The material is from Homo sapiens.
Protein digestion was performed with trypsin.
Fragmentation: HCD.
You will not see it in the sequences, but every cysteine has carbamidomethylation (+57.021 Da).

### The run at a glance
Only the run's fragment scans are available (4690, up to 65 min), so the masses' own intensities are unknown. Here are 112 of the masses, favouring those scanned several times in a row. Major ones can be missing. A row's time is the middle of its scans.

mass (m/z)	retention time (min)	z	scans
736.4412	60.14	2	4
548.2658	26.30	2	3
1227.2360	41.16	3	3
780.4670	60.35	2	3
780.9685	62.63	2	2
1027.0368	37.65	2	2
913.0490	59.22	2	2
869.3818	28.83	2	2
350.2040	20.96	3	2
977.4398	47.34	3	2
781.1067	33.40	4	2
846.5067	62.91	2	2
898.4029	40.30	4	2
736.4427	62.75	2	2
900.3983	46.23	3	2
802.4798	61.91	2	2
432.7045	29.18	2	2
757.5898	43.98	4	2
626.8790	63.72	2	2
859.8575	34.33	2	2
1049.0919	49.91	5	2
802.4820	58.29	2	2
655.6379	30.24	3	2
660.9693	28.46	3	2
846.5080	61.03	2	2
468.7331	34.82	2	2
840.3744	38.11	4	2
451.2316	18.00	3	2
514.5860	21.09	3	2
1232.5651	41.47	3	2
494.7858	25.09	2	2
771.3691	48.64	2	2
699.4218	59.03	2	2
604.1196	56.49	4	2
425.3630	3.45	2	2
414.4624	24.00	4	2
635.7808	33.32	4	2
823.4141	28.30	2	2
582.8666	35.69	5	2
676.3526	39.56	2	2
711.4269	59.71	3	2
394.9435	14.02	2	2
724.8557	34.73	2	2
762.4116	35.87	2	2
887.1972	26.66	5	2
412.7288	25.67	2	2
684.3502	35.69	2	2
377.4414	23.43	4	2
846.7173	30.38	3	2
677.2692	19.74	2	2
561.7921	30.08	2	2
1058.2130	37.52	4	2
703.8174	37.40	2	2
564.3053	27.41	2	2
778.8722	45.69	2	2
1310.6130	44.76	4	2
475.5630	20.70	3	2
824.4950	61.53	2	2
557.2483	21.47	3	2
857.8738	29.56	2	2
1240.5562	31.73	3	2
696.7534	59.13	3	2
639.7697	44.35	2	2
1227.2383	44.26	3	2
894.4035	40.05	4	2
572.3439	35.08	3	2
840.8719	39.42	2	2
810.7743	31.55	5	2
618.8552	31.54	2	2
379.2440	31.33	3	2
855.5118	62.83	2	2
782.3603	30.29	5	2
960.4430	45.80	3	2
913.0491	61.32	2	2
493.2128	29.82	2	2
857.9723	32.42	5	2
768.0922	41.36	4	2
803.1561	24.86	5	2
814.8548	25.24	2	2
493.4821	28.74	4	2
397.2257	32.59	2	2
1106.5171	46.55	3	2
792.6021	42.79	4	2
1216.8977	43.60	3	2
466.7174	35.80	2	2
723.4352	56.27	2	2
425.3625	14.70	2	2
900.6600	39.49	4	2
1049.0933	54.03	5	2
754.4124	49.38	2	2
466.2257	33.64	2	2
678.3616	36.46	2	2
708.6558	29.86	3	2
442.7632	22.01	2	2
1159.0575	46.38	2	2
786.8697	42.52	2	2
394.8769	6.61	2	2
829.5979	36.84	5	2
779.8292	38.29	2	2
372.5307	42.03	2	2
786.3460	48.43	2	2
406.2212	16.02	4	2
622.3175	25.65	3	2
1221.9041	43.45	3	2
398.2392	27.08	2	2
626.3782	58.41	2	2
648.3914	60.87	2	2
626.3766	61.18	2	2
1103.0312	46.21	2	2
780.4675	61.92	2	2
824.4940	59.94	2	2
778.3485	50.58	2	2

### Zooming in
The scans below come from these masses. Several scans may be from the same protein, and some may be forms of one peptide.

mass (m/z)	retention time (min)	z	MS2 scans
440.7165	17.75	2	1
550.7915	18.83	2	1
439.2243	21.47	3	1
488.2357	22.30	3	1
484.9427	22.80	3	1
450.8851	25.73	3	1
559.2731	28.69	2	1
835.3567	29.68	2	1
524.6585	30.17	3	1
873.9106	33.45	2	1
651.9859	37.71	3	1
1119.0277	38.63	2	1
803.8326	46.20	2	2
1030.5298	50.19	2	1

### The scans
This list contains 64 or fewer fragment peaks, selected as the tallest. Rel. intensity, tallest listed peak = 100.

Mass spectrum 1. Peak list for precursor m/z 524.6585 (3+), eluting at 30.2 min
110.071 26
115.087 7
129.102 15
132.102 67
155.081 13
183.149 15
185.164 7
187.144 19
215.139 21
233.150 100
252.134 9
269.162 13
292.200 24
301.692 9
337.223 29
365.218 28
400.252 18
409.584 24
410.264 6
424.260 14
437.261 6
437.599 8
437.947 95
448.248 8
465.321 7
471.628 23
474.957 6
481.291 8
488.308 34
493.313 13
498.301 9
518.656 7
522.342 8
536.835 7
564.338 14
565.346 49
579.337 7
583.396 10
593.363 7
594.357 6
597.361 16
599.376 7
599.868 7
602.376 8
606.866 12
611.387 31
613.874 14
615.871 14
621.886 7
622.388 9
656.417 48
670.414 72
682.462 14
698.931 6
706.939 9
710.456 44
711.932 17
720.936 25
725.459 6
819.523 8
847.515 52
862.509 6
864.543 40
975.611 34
Fragment matches:
132.102 → y1 +L
233.150 → y2 +T
597.361 → y6
725.459 → y7 +K
862.509 → y8 +H
481.291 → y9 2+ +V
498.301 → b4
611.387 → b5 +I
710.456 → b6 +V
847.515 → b7 +H
424.260 → b7 2+
975.611 → b8 +K
488.308 → b8 2+
536.835 → b9 2+ +P
565.346 → b10 2+ +G
613.874 → b11 2+ +P
670.414 → b12 2+ +I
720.936 → b13 2+ +T
215.139 → y2-H2O
594.357 → b5-NH3
711.932 → b13-H2O 2+
185.164 → a2
583.396 → a5
682.462 → a6
819.523 → a7
518.656 → parent-H2O 3+
155.081 → int PG
252.134 → int PGP
365.218 → int PGPI
110.071 → immonium H
Proposed sequence: VLREIVHKPGPITL
Confidence: near certain

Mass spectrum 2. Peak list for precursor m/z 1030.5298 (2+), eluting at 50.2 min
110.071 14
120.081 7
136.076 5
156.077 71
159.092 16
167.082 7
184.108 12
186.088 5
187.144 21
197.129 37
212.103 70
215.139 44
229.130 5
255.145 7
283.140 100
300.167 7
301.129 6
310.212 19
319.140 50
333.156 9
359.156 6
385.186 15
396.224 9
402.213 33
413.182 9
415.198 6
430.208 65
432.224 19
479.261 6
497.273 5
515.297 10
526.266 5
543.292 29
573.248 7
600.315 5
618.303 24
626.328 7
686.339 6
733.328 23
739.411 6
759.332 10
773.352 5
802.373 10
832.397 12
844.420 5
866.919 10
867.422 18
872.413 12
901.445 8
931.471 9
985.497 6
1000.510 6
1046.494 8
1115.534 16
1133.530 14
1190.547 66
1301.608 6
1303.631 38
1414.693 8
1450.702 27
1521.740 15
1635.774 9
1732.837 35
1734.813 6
Fragment matches:
156.077 → y1 +H
319.140 → y2 +Y
432.224 → y3 +L
618.303 → y4 +W
733.328 → y5 +D
832.397 → y6 +V
931.471 → y7 +V
1046.494 → y8 +D
1133.530 → y9 +S
1190.547 → y10 +G
1303.631 → y11 +I
1450.702 → y12 +F
1521.740 → y13 +A
1635.774 → y14 +N
1732.837 → y15 +P
866.919 → y15 2+
215.139 → b2 +IT
301.129 → y2-H2O
197.129 → b2-H2O
310.212 → b3-H2O
739.411 → b7-H2O
187.144 → a2
184.108 → int PN-CO
186.088 → int NA
212.103 → int PN
283.140 → int PNA
333.156 → int NAF
359.156 → int GSDV
396.224 → int IPNA
415.198 → int DWL
430.208 → int PNAF
543.292 → int PNAFI
600.315 → int PNAFIG
110.071 → immonium H
120.081 → immonium F
136.076 → immonium Y
159.092 → immonium W
867.422 → y15 2+ 13C
Proposed sequence: ITIPNAFIGSDVVDWLYH
Confidence: toss-up
Alternatives: ITIPNAFLGSDVVDWLYH [toss-up]

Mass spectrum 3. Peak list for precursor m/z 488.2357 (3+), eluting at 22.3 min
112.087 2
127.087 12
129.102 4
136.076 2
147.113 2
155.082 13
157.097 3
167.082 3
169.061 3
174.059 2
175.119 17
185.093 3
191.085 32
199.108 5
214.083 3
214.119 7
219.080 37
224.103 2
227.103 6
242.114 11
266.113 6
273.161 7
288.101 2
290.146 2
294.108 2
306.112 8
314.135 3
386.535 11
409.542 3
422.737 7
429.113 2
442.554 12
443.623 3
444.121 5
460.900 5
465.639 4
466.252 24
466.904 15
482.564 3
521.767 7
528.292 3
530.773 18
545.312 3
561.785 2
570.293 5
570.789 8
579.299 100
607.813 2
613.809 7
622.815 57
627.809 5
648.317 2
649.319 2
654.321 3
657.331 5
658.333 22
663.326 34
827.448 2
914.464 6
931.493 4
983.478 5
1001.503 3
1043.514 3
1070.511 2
Fragment matches:
175.119 → y1 +R
290.146 → y2 +D
545.312 → y4 +VR
273.161 → y4 2+
422.737 → y7 2+ +GLE
931.493 → y8 +S
466.252 → y8 2+
530.773 → y9 2+ +E
579.299 → y10 2+ +P
386.535 → y10 3+
622.815 → y11 2+ +S
658.333 → y12 2+ +A
219.080 → b2 +M[Oxidation]A
306.112 → b3 +S
528.292 → y4-NH3
657.331 → y5-NH3
914.464 → y8-NH3
1043.514 → y9-NH3
521.767 → y9-H2O 2+
570.293 → y10-H2O 2+
570.789 → y10-NH3 2+
613.809 → y11-H2O 2+
155.082 → b2-CH4SO
242.114 → b3-CH4SO
288.101 → b3-H2O
191.085 → a2
466.904 → parent-CH4SO 3+
482.564 → parent-NH3 3+
157.097 → int SP-CO
167.082 → int SP-H2O
185.093 → int SP
199.108 → int PE-CO
227.103 → int PE
314.135 → int SPE
112.087 → immonium R-NH3
Proposed sequence: M[Oxidation]ASPESGLEVRDR
Confidence: near certain

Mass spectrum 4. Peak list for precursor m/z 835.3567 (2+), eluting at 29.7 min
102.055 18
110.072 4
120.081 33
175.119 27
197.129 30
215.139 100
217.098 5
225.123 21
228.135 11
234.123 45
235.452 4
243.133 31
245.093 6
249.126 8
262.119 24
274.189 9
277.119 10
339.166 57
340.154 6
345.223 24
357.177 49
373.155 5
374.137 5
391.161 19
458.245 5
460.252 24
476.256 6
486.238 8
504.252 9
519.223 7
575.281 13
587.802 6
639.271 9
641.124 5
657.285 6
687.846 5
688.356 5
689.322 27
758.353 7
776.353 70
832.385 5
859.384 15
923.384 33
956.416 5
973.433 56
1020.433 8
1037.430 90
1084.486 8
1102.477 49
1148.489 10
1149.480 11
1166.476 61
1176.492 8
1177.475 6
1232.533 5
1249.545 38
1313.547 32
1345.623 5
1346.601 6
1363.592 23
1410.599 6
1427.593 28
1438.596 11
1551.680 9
Fragment matches:
175.119 → y1 +R
274.189 → y2 +V
345.223 → y3 +A
460.252 → y4 +D
575.281 → y5 +D
689.322 → y6 +N
776.353 → y7 +S
923.384 → y8 +M[Oxidation]
1037.430 → y9 +N
519.223 → y9 2+
1166.476 → y10 +E
1313.547 → y11 +F
657.285 → y11 2+
1427.593 → y12 +N
243.133 → b2 +EI
357.177 → b3 +N
504.252 → b4 +F
758.353 → y7-H2O
973.433 → y9-CH4SO
1102.477 → y10-CH4SO
1249.545 → y11-CH4SO
1363.592 → y12-CH4SO
225.123 → b2-H2O
339.166 → b3-H2O
340.154 → b3-NH3
486.238 → b4-H2O
102.055 → a1
215.139 → a2
228.135 → int IN
234.123 → int NF-CO
249.126 → int FE-CO
262.119 → int NF
277.119 → int FE
391.161 → int NFE
120.081 → immonium F
Proposed sequence: EINFENM[Oxidation]SNDDAVR
Confidence: near certain

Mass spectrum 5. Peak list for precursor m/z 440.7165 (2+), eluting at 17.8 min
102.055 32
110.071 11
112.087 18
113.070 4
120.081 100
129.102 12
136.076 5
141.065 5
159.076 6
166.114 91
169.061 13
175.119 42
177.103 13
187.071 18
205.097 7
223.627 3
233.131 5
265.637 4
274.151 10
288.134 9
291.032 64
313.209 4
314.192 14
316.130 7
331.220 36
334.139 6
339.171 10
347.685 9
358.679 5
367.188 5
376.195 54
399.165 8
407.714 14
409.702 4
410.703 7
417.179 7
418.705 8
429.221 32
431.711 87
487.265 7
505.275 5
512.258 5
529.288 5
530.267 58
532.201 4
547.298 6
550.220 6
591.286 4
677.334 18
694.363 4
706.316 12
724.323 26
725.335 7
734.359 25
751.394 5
Fragment matches:
175.119 → y1 +R
331.220 → y2 +R
547.298 → y4 +TD
274.151 → y4 2+
694.363 → y5 +F
347.685 → y5 2+
376.195 → y6 2+ +G
187.071 → b2 +EG
334.139 → b3 +F
550.220 → b5 +TD
706.316 → b6 +R
313.209 → y2-H2O
314.192 → y2-NH3
429.221 → y3-NH3
529.288 → y4-H2O
530.267 → y4-NH3
265.637 → y4-NH3 2+
677.334 → y5-NH3
339.171 → y5-NH3 2+
734.359 → y6-NH3
367.188 → y6-H2O 2+
169.061 → b2-H2O
316.130 → b3-H2O
417.179 → b4-H2O
532.201 → b5-H2O
102.055 → a1
159.076 → a2
431.711 → parent-H2O 2+
177.103 → int GF-CO
205.097 → int GF
112.087 → immonium R-NH3
120.081 → immonium F
Proposed sequence: EGFTDRR
Confidence: near certain

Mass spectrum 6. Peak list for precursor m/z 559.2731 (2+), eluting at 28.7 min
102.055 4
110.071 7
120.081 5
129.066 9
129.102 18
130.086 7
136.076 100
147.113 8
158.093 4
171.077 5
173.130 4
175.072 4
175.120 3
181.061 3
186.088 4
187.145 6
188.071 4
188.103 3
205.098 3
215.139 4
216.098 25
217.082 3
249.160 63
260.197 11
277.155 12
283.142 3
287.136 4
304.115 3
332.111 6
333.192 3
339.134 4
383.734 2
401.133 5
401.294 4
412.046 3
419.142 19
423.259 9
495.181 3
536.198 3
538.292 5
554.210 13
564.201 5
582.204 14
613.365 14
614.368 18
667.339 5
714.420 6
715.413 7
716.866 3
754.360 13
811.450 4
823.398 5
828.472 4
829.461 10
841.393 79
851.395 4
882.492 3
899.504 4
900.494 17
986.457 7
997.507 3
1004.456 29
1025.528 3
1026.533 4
Fragment matches:
147.113 → y1 +K
260.197 → y2 +I
423.259 → y3 +Y
538.292 → y4 +D
754.360 → y6 +SE
841.393 → y7 +S
1004.456 → y8 +Y
277.155 → b2 +LY
129.102 → y1-H2O
130.086 → y1-NH3
249.160 → a2
175.072 → int SS
217.082 → int SE
304.115 → int SSE
332.111 → int SED
419.142 → int SSED
102.055 → immonium E
136.076 → immonium Y
Proposed sequence: LYSSEDYIK
Confidence: near certain

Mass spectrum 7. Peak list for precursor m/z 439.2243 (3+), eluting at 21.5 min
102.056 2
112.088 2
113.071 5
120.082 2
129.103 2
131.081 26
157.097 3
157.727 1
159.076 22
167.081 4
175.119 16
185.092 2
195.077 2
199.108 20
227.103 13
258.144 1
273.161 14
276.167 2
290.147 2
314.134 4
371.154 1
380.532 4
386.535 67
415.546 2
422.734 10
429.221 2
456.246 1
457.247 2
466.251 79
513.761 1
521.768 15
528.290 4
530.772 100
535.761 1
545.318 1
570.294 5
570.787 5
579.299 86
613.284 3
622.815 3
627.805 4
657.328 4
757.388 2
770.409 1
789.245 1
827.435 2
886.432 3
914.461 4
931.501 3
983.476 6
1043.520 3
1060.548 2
Relative to scan 3, the neutral mass is about 147.03 Da lighter. Recurring here: that scan's y4 2+, y7 2+, y8, y8 2+, y9 2+, y10 2+, y10 3+ and y11 2+. Shifted by that mass: that scan's b3 to 159.076 (b2 here).
Fragment matches:
175.119 → y1 +R
290.147 → y2 +D
545.318 → y4 +VR
273.161 → y4 2+
422.734 → y7 2+ +GLE
931.501 → y8 +S
466.251 → y8 2+
530.772 → y9 2+ +E
579.299 → y10 2+ +P
386.535 → y10 3+
622.815 → y11 2+ +S
415.546 → y11 3+
159.076 → b2 +AS
513.761 → b10 2+
429.221 → y3-NH3
528.290 → y4-NH3
657.328 → y5-NH3
770.409 → y6-NH3
827.435 → y7-NH3
914.461 → y8-NH3
457.247 → y8-H2O 2+
1043.520 → y9-NH3
521.768 → y9-H2O 2+
570.294 → y10-H2O 2+
570.787 → y10-NH3 2+
131.081 → a2
157.097 → int SP-CO
167.081 → int SP-H2O
185.092 → int SP
199.108 → int PE-CO
227.103 → int PE
258.144 → int SGL
314.134 → int SPE
371.154 → int PESG
613.284 → int PESGLE
102.056 → immonium E
112.088 → immonium R-NH3
Proposed sequence: ASPESGLEVRDR
Confidence: near certain

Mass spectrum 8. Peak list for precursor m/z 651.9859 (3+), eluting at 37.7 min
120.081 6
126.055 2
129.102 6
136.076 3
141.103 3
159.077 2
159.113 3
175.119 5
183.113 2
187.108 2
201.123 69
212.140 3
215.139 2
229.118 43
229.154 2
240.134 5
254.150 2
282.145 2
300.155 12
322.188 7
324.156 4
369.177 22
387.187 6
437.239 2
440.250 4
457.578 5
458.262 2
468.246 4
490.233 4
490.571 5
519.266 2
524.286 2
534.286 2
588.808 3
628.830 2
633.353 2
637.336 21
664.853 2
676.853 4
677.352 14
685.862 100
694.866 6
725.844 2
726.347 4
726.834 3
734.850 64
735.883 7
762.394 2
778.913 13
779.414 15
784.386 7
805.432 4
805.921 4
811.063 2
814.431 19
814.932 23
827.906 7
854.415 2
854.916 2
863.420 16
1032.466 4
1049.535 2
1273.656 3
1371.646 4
Fragment matches:
175.119 → y1 +R
322.188 → y2 +F
1032.466 → y8
1371.646 → y11 +PEL
734.850 → y12 2+ +P
784.386 → y13 2+ +V
827.906 → y14 2+ +S
863.420 → y15 2+ +A
229.118 → b2 +DL
300.155 → b3 +A
387.187 → b4 +S
519.266 → y4-H3PO4
762.394 → y6-H3PO4
524.286 → y9-H3PO4 2+
588.808 → y10-H3PO4 2+
1273.656 → y11-H3PO4
637.336 → y11-H3PO4 2+
685.862 → y12-H3PO4 2+
725.844 → y12-H2O 2+
778.913 → y14-H3PO4 2+
814.431 → y15-H3PO4 2+
854.415 → y15-H2O 2+
854.916 → y15-NH3 2+
282.145 → b3-H2O
369.177 → b4-H2O
468.246 → b5-H2O
201.123 → a2
159.077 → int AS
159.113 → int SV-CO
187.108 → int SV
215.139 → int LT
324.156 → int PPE
437.239 → int PPEL
120.081 → immonium F
779.414 → y14-H3PO4 2+ 13C
814.932 → y15-H3PO4 2+ 13C
Proposed sequence: DLASVPPELTASRQS[Phospho]FR
Confidence: toss-up
Alternatives: DLASVPPELTAS[Phospho]RQSFR [long shot]; DLASVPPELT[Phospho]ASRQSFR [long shot]

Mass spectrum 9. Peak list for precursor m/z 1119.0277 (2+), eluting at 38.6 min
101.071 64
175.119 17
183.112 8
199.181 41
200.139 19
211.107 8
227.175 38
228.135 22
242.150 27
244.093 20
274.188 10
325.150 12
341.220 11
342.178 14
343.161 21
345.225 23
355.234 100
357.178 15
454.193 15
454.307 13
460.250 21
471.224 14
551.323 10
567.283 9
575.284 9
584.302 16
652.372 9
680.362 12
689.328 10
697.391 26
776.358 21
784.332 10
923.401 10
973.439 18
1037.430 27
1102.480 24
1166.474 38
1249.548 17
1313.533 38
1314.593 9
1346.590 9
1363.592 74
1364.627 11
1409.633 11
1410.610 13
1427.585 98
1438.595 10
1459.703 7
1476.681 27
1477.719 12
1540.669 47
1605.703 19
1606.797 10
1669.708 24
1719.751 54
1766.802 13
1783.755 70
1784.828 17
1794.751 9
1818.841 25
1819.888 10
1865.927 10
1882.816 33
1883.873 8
Relative to scan 4, this peptide measures about 567.34 Da heavier. Recurring here: that scan's y5, y6, y7, y8, y9, y10, y11 and y12.
Fragment matches:
175.119 → y1 +R
274.188 → y2 +V
345.225 → y3 +A
460.250 → y4 +D
575.284 → y5 +D
689.328 → y6 +N
776.358 → y7 +S
923.401 → y8 +M[Oxidation]
1037.430 → y9 +N
1166.474 → y10 +E
1313.533 → y11 +F
1427.585 → y12 +N
1540.669 → y13 +I
1669.708 → y14 +E
1783.755 → y15 +N
1882.816 → y16 +V
227.175 → b2 +LL
355.234 → b3 +Q
454.307 → b4 +V
697.391 → b6 +NE
973.439 → y9-CH4SO
1102.480 → y10-CH4SO
1249.548 → y11-CH4SO
1363.592 → y12-CH4SO
1476.681 → y13-CH4SO
1719.751 → y15-CH4SO
551.323 → b5-NH3
680.362 → b6-NH3
199.181 → a2
200.139 → int QV-CO
228.135 → int QV
242.150 → int LQ
244.093 → int NE
325.150 → int VNE-H2O
341.220 → int LQV
342.178 → int QVN
343.161 → int VNE
357.178 → int NEI
101.071 → immonium Q
Proposed sequence: LLQVNEINFENM[Oxidation]SNDDAVR
Confidence: near certain

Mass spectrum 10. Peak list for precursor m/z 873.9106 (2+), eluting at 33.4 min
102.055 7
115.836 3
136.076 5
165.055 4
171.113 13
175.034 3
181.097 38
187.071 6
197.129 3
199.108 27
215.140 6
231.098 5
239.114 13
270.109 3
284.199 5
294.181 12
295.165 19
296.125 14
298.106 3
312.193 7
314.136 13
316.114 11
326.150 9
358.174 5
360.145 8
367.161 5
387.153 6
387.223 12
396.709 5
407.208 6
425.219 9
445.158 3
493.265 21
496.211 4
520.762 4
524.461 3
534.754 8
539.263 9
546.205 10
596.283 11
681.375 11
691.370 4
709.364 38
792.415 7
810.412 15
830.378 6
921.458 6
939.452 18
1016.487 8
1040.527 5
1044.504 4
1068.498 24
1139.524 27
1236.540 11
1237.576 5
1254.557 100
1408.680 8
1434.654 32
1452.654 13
Fragment matches:
295.165 → y2 +IY
493.265 → y4 +PT
239.114 → b2 +TH
326.150 → b3 +S
425.219 → b4 +V
539.263 → b5 +N
596.283 → b6 +G
709.364 → b7 +I
810.412 → b8 +T
939.452 → b9 +E
1068.498 → b10 +E
534.754 → b10 2+
1139.524 → b11 +A
1254.557 → b12 +D
1452.654 → b14 +PT
407.208 → b4-H2O
792.415 → b8-H2O
396.709 → b8-H2O 2+
921.458 → b9-H2O
1236.540 → b12-H2O
1434.654 → b14-H2O
171.113 → int GI
181.097 → int PT-H2O
187.071 → int AD
197.129 → int IT-H2O
199.108 → int PT
215.140 → int IT
231.098 → int TE
294.181 → int PTI-H2O
296.125 → int DPT-H2O
298.106 → int EAD-H2O
312.193 → int PTI
314.136 → int DPT
316.114 → int EAD
358.174 → int SVNG
445.158 → int EEAD
102.055 → immonium E
136.076 → immonium Y
Proposed sequence: THSVNGITEEADPTIY
Confidence: near certain

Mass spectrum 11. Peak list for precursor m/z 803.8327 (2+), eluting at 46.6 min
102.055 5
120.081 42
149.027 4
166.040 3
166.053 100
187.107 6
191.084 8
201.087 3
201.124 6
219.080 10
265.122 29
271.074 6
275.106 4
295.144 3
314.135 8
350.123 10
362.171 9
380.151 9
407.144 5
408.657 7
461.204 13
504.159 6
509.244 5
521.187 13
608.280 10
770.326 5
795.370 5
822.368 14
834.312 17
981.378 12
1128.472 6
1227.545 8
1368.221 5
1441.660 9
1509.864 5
Fragment matches:
166.053 → y1 +M[Oxidation]
265.122 → y2 +V
380.151 → y3 +D
219.080 → b2 +M[Oxidation]A
350.123 → b3 +M
407.144 → b4 +G
521.187 → b5 +N
834.312 → b8 +PSE
981.378 → b9 +F
201.124 → y2-CH4SO
461.204 → y4-H2O
608.280 → y5-H2O
504.159 → b5-NH3
191.084 → a2
295.144 → int FF
314.135 → int PSE
362.171 → int FVD
509.244 → int FFVD
102.055 → immonium E
120.081 → immonium F
Proposed sequence: M[Oxidation]AMGNPSEFFVDVM[Oxidation]
Confidence: very likely
Alternatives: MAM[Oxidation]GNPSEFFVDVM[Oxidation] [long shot]

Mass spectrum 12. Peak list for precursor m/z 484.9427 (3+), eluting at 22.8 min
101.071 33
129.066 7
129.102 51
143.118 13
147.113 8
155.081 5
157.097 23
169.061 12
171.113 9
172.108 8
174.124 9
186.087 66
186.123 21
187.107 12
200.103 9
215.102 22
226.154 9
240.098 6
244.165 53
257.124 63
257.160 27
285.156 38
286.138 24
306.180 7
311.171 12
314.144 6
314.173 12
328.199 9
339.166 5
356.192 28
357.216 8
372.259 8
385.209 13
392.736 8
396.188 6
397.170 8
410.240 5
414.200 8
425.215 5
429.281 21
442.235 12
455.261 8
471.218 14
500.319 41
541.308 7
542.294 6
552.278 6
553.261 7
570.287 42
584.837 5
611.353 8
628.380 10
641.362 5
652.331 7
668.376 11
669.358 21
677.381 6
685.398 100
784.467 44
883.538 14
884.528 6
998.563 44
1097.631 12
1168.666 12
Fragment matches:
147.113 → y1 +K
244.165 → y2 +P
372.259 → y3 +K
429.281 → y4 +G
500.319 → y5 +A
628.380 → y6 +Q
685.398 → y7 +G
784.467 → y8 +V
392.736 → y8 2+
883.538 → y9 +V
998.563 → y10 +D
1097.631 → y11 +V
1168.666 → y12 +A
584.837 → y12 2+
677.381 → y14 2+ +GQ
157.097 → b2 +VG
285.156 → b3 +Q
356.192 → b4 +A
455.261 → b5 +V
570.287 → b6 +D
669.358 → b7 +V
226.154 → y2-H2O
611.353 → y6-NH3
306.180 → y6-NH3 2+
668.376 → y7-NH3
339.166 → b4-NH3
552.278 → b6-H2O
553.261 → b6-NH3
652.331 → b7-NH3
129.102 → a2
257.160 → a3
328.199 → a4
542.294 → a6
641.362 → a7
129.066 → int AG
143.118 → int AV-CO
171.113 → int AV
172.108 → int QA-CO
186.087 → int GQ
186.123 → int GK
187.107 → int VD-CO
200.103 → int QA
215.102 → int VD
257.124 → int GQA
286.138 → int AVD
314.144 → int GQAG
314.173 → int VDV
385.209 → int AVDV
414.200 → int QAVD
101.071 → immonium Q
Proposed sequence: VGQAVDVVGQAGKPK
Confidence: near certain

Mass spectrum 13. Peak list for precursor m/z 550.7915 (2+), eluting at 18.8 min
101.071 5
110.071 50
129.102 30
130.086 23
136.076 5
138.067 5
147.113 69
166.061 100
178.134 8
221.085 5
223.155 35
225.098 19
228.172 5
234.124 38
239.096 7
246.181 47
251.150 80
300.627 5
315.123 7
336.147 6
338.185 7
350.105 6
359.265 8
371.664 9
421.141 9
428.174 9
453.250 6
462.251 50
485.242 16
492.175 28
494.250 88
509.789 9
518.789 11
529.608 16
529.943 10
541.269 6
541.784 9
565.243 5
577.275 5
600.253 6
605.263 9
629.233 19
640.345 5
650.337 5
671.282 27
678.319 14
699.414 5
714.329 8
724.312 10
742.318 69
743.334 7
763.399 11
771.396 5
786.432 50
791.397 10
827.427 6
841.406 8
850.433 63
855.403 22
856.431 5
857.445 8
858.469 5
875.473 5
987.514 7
Fragment matches:
147.113 → y1 +K
246.181 → y2 +V
359.265 → y3 +I
763.399 → y7
850.433 → y8 +S
494.250 → y9 2+ +H
251.150 → b2 +IH
338.185 → b3 +S
300.627 → b5 2+ +DM[Oxidation]
671.282 → b6 +A
336.147 → b6 2+
742.318 → b7 +A
371.664 → b7 2+
855.403 → b8 +I
129.102 → y1-H2O
130.086 → y1-NH3
228.172 → y2-H2O
786.432 → y8-CH4SO
462.251 → y9-CH4SO 2+
485.242 → y9-H2O 2+
678.319 → b7-CH4SO
724.312 → b7-H2O
223.155 → a2
518.789 → parent-CH4SO 2+
541.784 → parent-H2O 2+
225.098 → int HS
421.141 → int SDM[Oxidation]A
110.071 → immonium H
Proposed sequence: IHSDM[Oxidation]AAIVK
Confidence: near certain

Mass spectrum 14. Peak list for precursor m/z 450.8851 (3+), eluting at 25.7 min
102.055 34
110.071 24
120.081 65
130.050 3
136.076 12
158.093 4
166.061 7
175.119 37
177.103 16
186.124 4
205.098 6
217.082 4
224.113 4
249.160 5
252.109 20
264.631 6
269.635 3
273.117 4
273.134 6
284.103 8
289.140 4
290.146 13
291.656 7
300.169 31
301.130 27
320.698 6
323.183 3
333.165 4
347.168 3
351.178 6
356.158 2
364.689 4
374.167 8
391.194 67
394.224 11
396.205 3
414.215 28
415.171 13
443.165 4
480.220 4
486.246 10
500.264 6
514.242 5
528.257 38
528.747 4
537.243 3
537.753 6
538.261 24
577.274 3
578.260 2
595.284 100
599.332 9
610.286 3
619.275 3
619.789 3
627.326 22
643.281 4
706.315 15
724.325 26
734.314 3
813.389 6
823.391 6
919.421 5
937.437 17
Fragment matches:
175.119 → y1 +R
290.146 → y2 +D
391.194 → y3 +T
538.261 → y4 +F
269.635 → y4 2+
595.284 → y5 +G
724.325 → y6 +E
823.391 → y7 +V
937.437 → y8 +N
537.753 → y9 2+ +H
414.215 → b3 +LYH
528.257 → b4 +N
264.631 → b4 2+
627.326 → b5 +V
813.389 → b7 +EG
158.093 → y1-NH3
273.117 → y2-NH3
374.167 → y3-NH3
577.274 → y5-H2O
578.260 → y5-NH3
289.140 → y5-H2O 2+
706.315 → y6-H2O
919.421 → y8-H2O
528.747 → y9-H2O 2+
396.205 → b3-H2O
249.160 → a2
500.264 → a4
599.332 → a5
177.103 → int GF-CO
205.098 → int GF
217.082 → int TD
224.113 → int HN-CO
252.109 → int HN
273.134 → int YH-CO
301.130 → int YH
351.178 → int HNV
415.171 → int YHN
480.220 → int HNVE
514.242 → int YHNV
102.055 → immonium E
110.071 → immonium H
120.081 → immonium F
136.076 → immonium Y
Proposed sequence: LYHNVEGFTDR
Confidence: near certain

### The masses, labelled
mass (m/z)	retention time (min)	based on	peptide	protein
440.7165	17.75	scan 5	EGFTDRR	DVL3
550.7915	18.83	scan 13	IHSDM[Oxidation]AAIVK	DVL3
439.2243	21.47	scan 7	ASPESGLEVRDR	DVL3
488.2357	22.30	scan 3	M[Oxidation]ASPESGLEVRDR	DVL3
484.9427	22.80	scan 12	VGQAVDVVGQAGKPK	PSMD2
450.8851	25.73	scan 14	LYHNVEGFTDR	DVL3
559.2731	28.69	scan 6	LYSSEDYIK	PSMD2
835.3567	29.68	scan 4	EINFENM[Oxidation]SNDDAVR	DVL3
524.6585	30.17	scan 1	VLREIVHKPGPITL	DVL3
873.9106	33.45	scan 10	THSVNGITEEADPTIY	CSDE1
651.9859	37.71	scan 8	DLASVPPELTASRQS[Phospho]FR (site uncertain)	DVL3
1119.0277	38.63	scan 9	LLQVNEINFENM[Oxidation]SNDDAVR	DVL3
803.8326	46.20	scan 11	M[Oxidation]AMGNPSEFFVDVM[Oxidation] (site uncertain)	DVL3 (or a close relative)
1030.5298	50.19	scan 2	ITIPNAFIGSDVVDWLYH (I or L uncertain)	DVL3 (or a close relative)

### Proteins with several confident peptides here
- Scans 1, 2, 3, 4, 5, 7, 8, 9, 11, 13 and 14: 11 peptides of Segment polarity protein dishevelled homolog DVL-3 (DVL3, Q92997). These scans cover residues 299-331, 408-417, 419-431, 436-462 and 686-716 of its 716 residues. 2 of the peptides could also come from a close relative.
- Scans 6 and 12: 2 peptides of 26S proteasome non-ATPase regulatory subunit 2 (PSMD2, Q13200). These scans cover residues 433-441 and 846-860 of its 908 residues.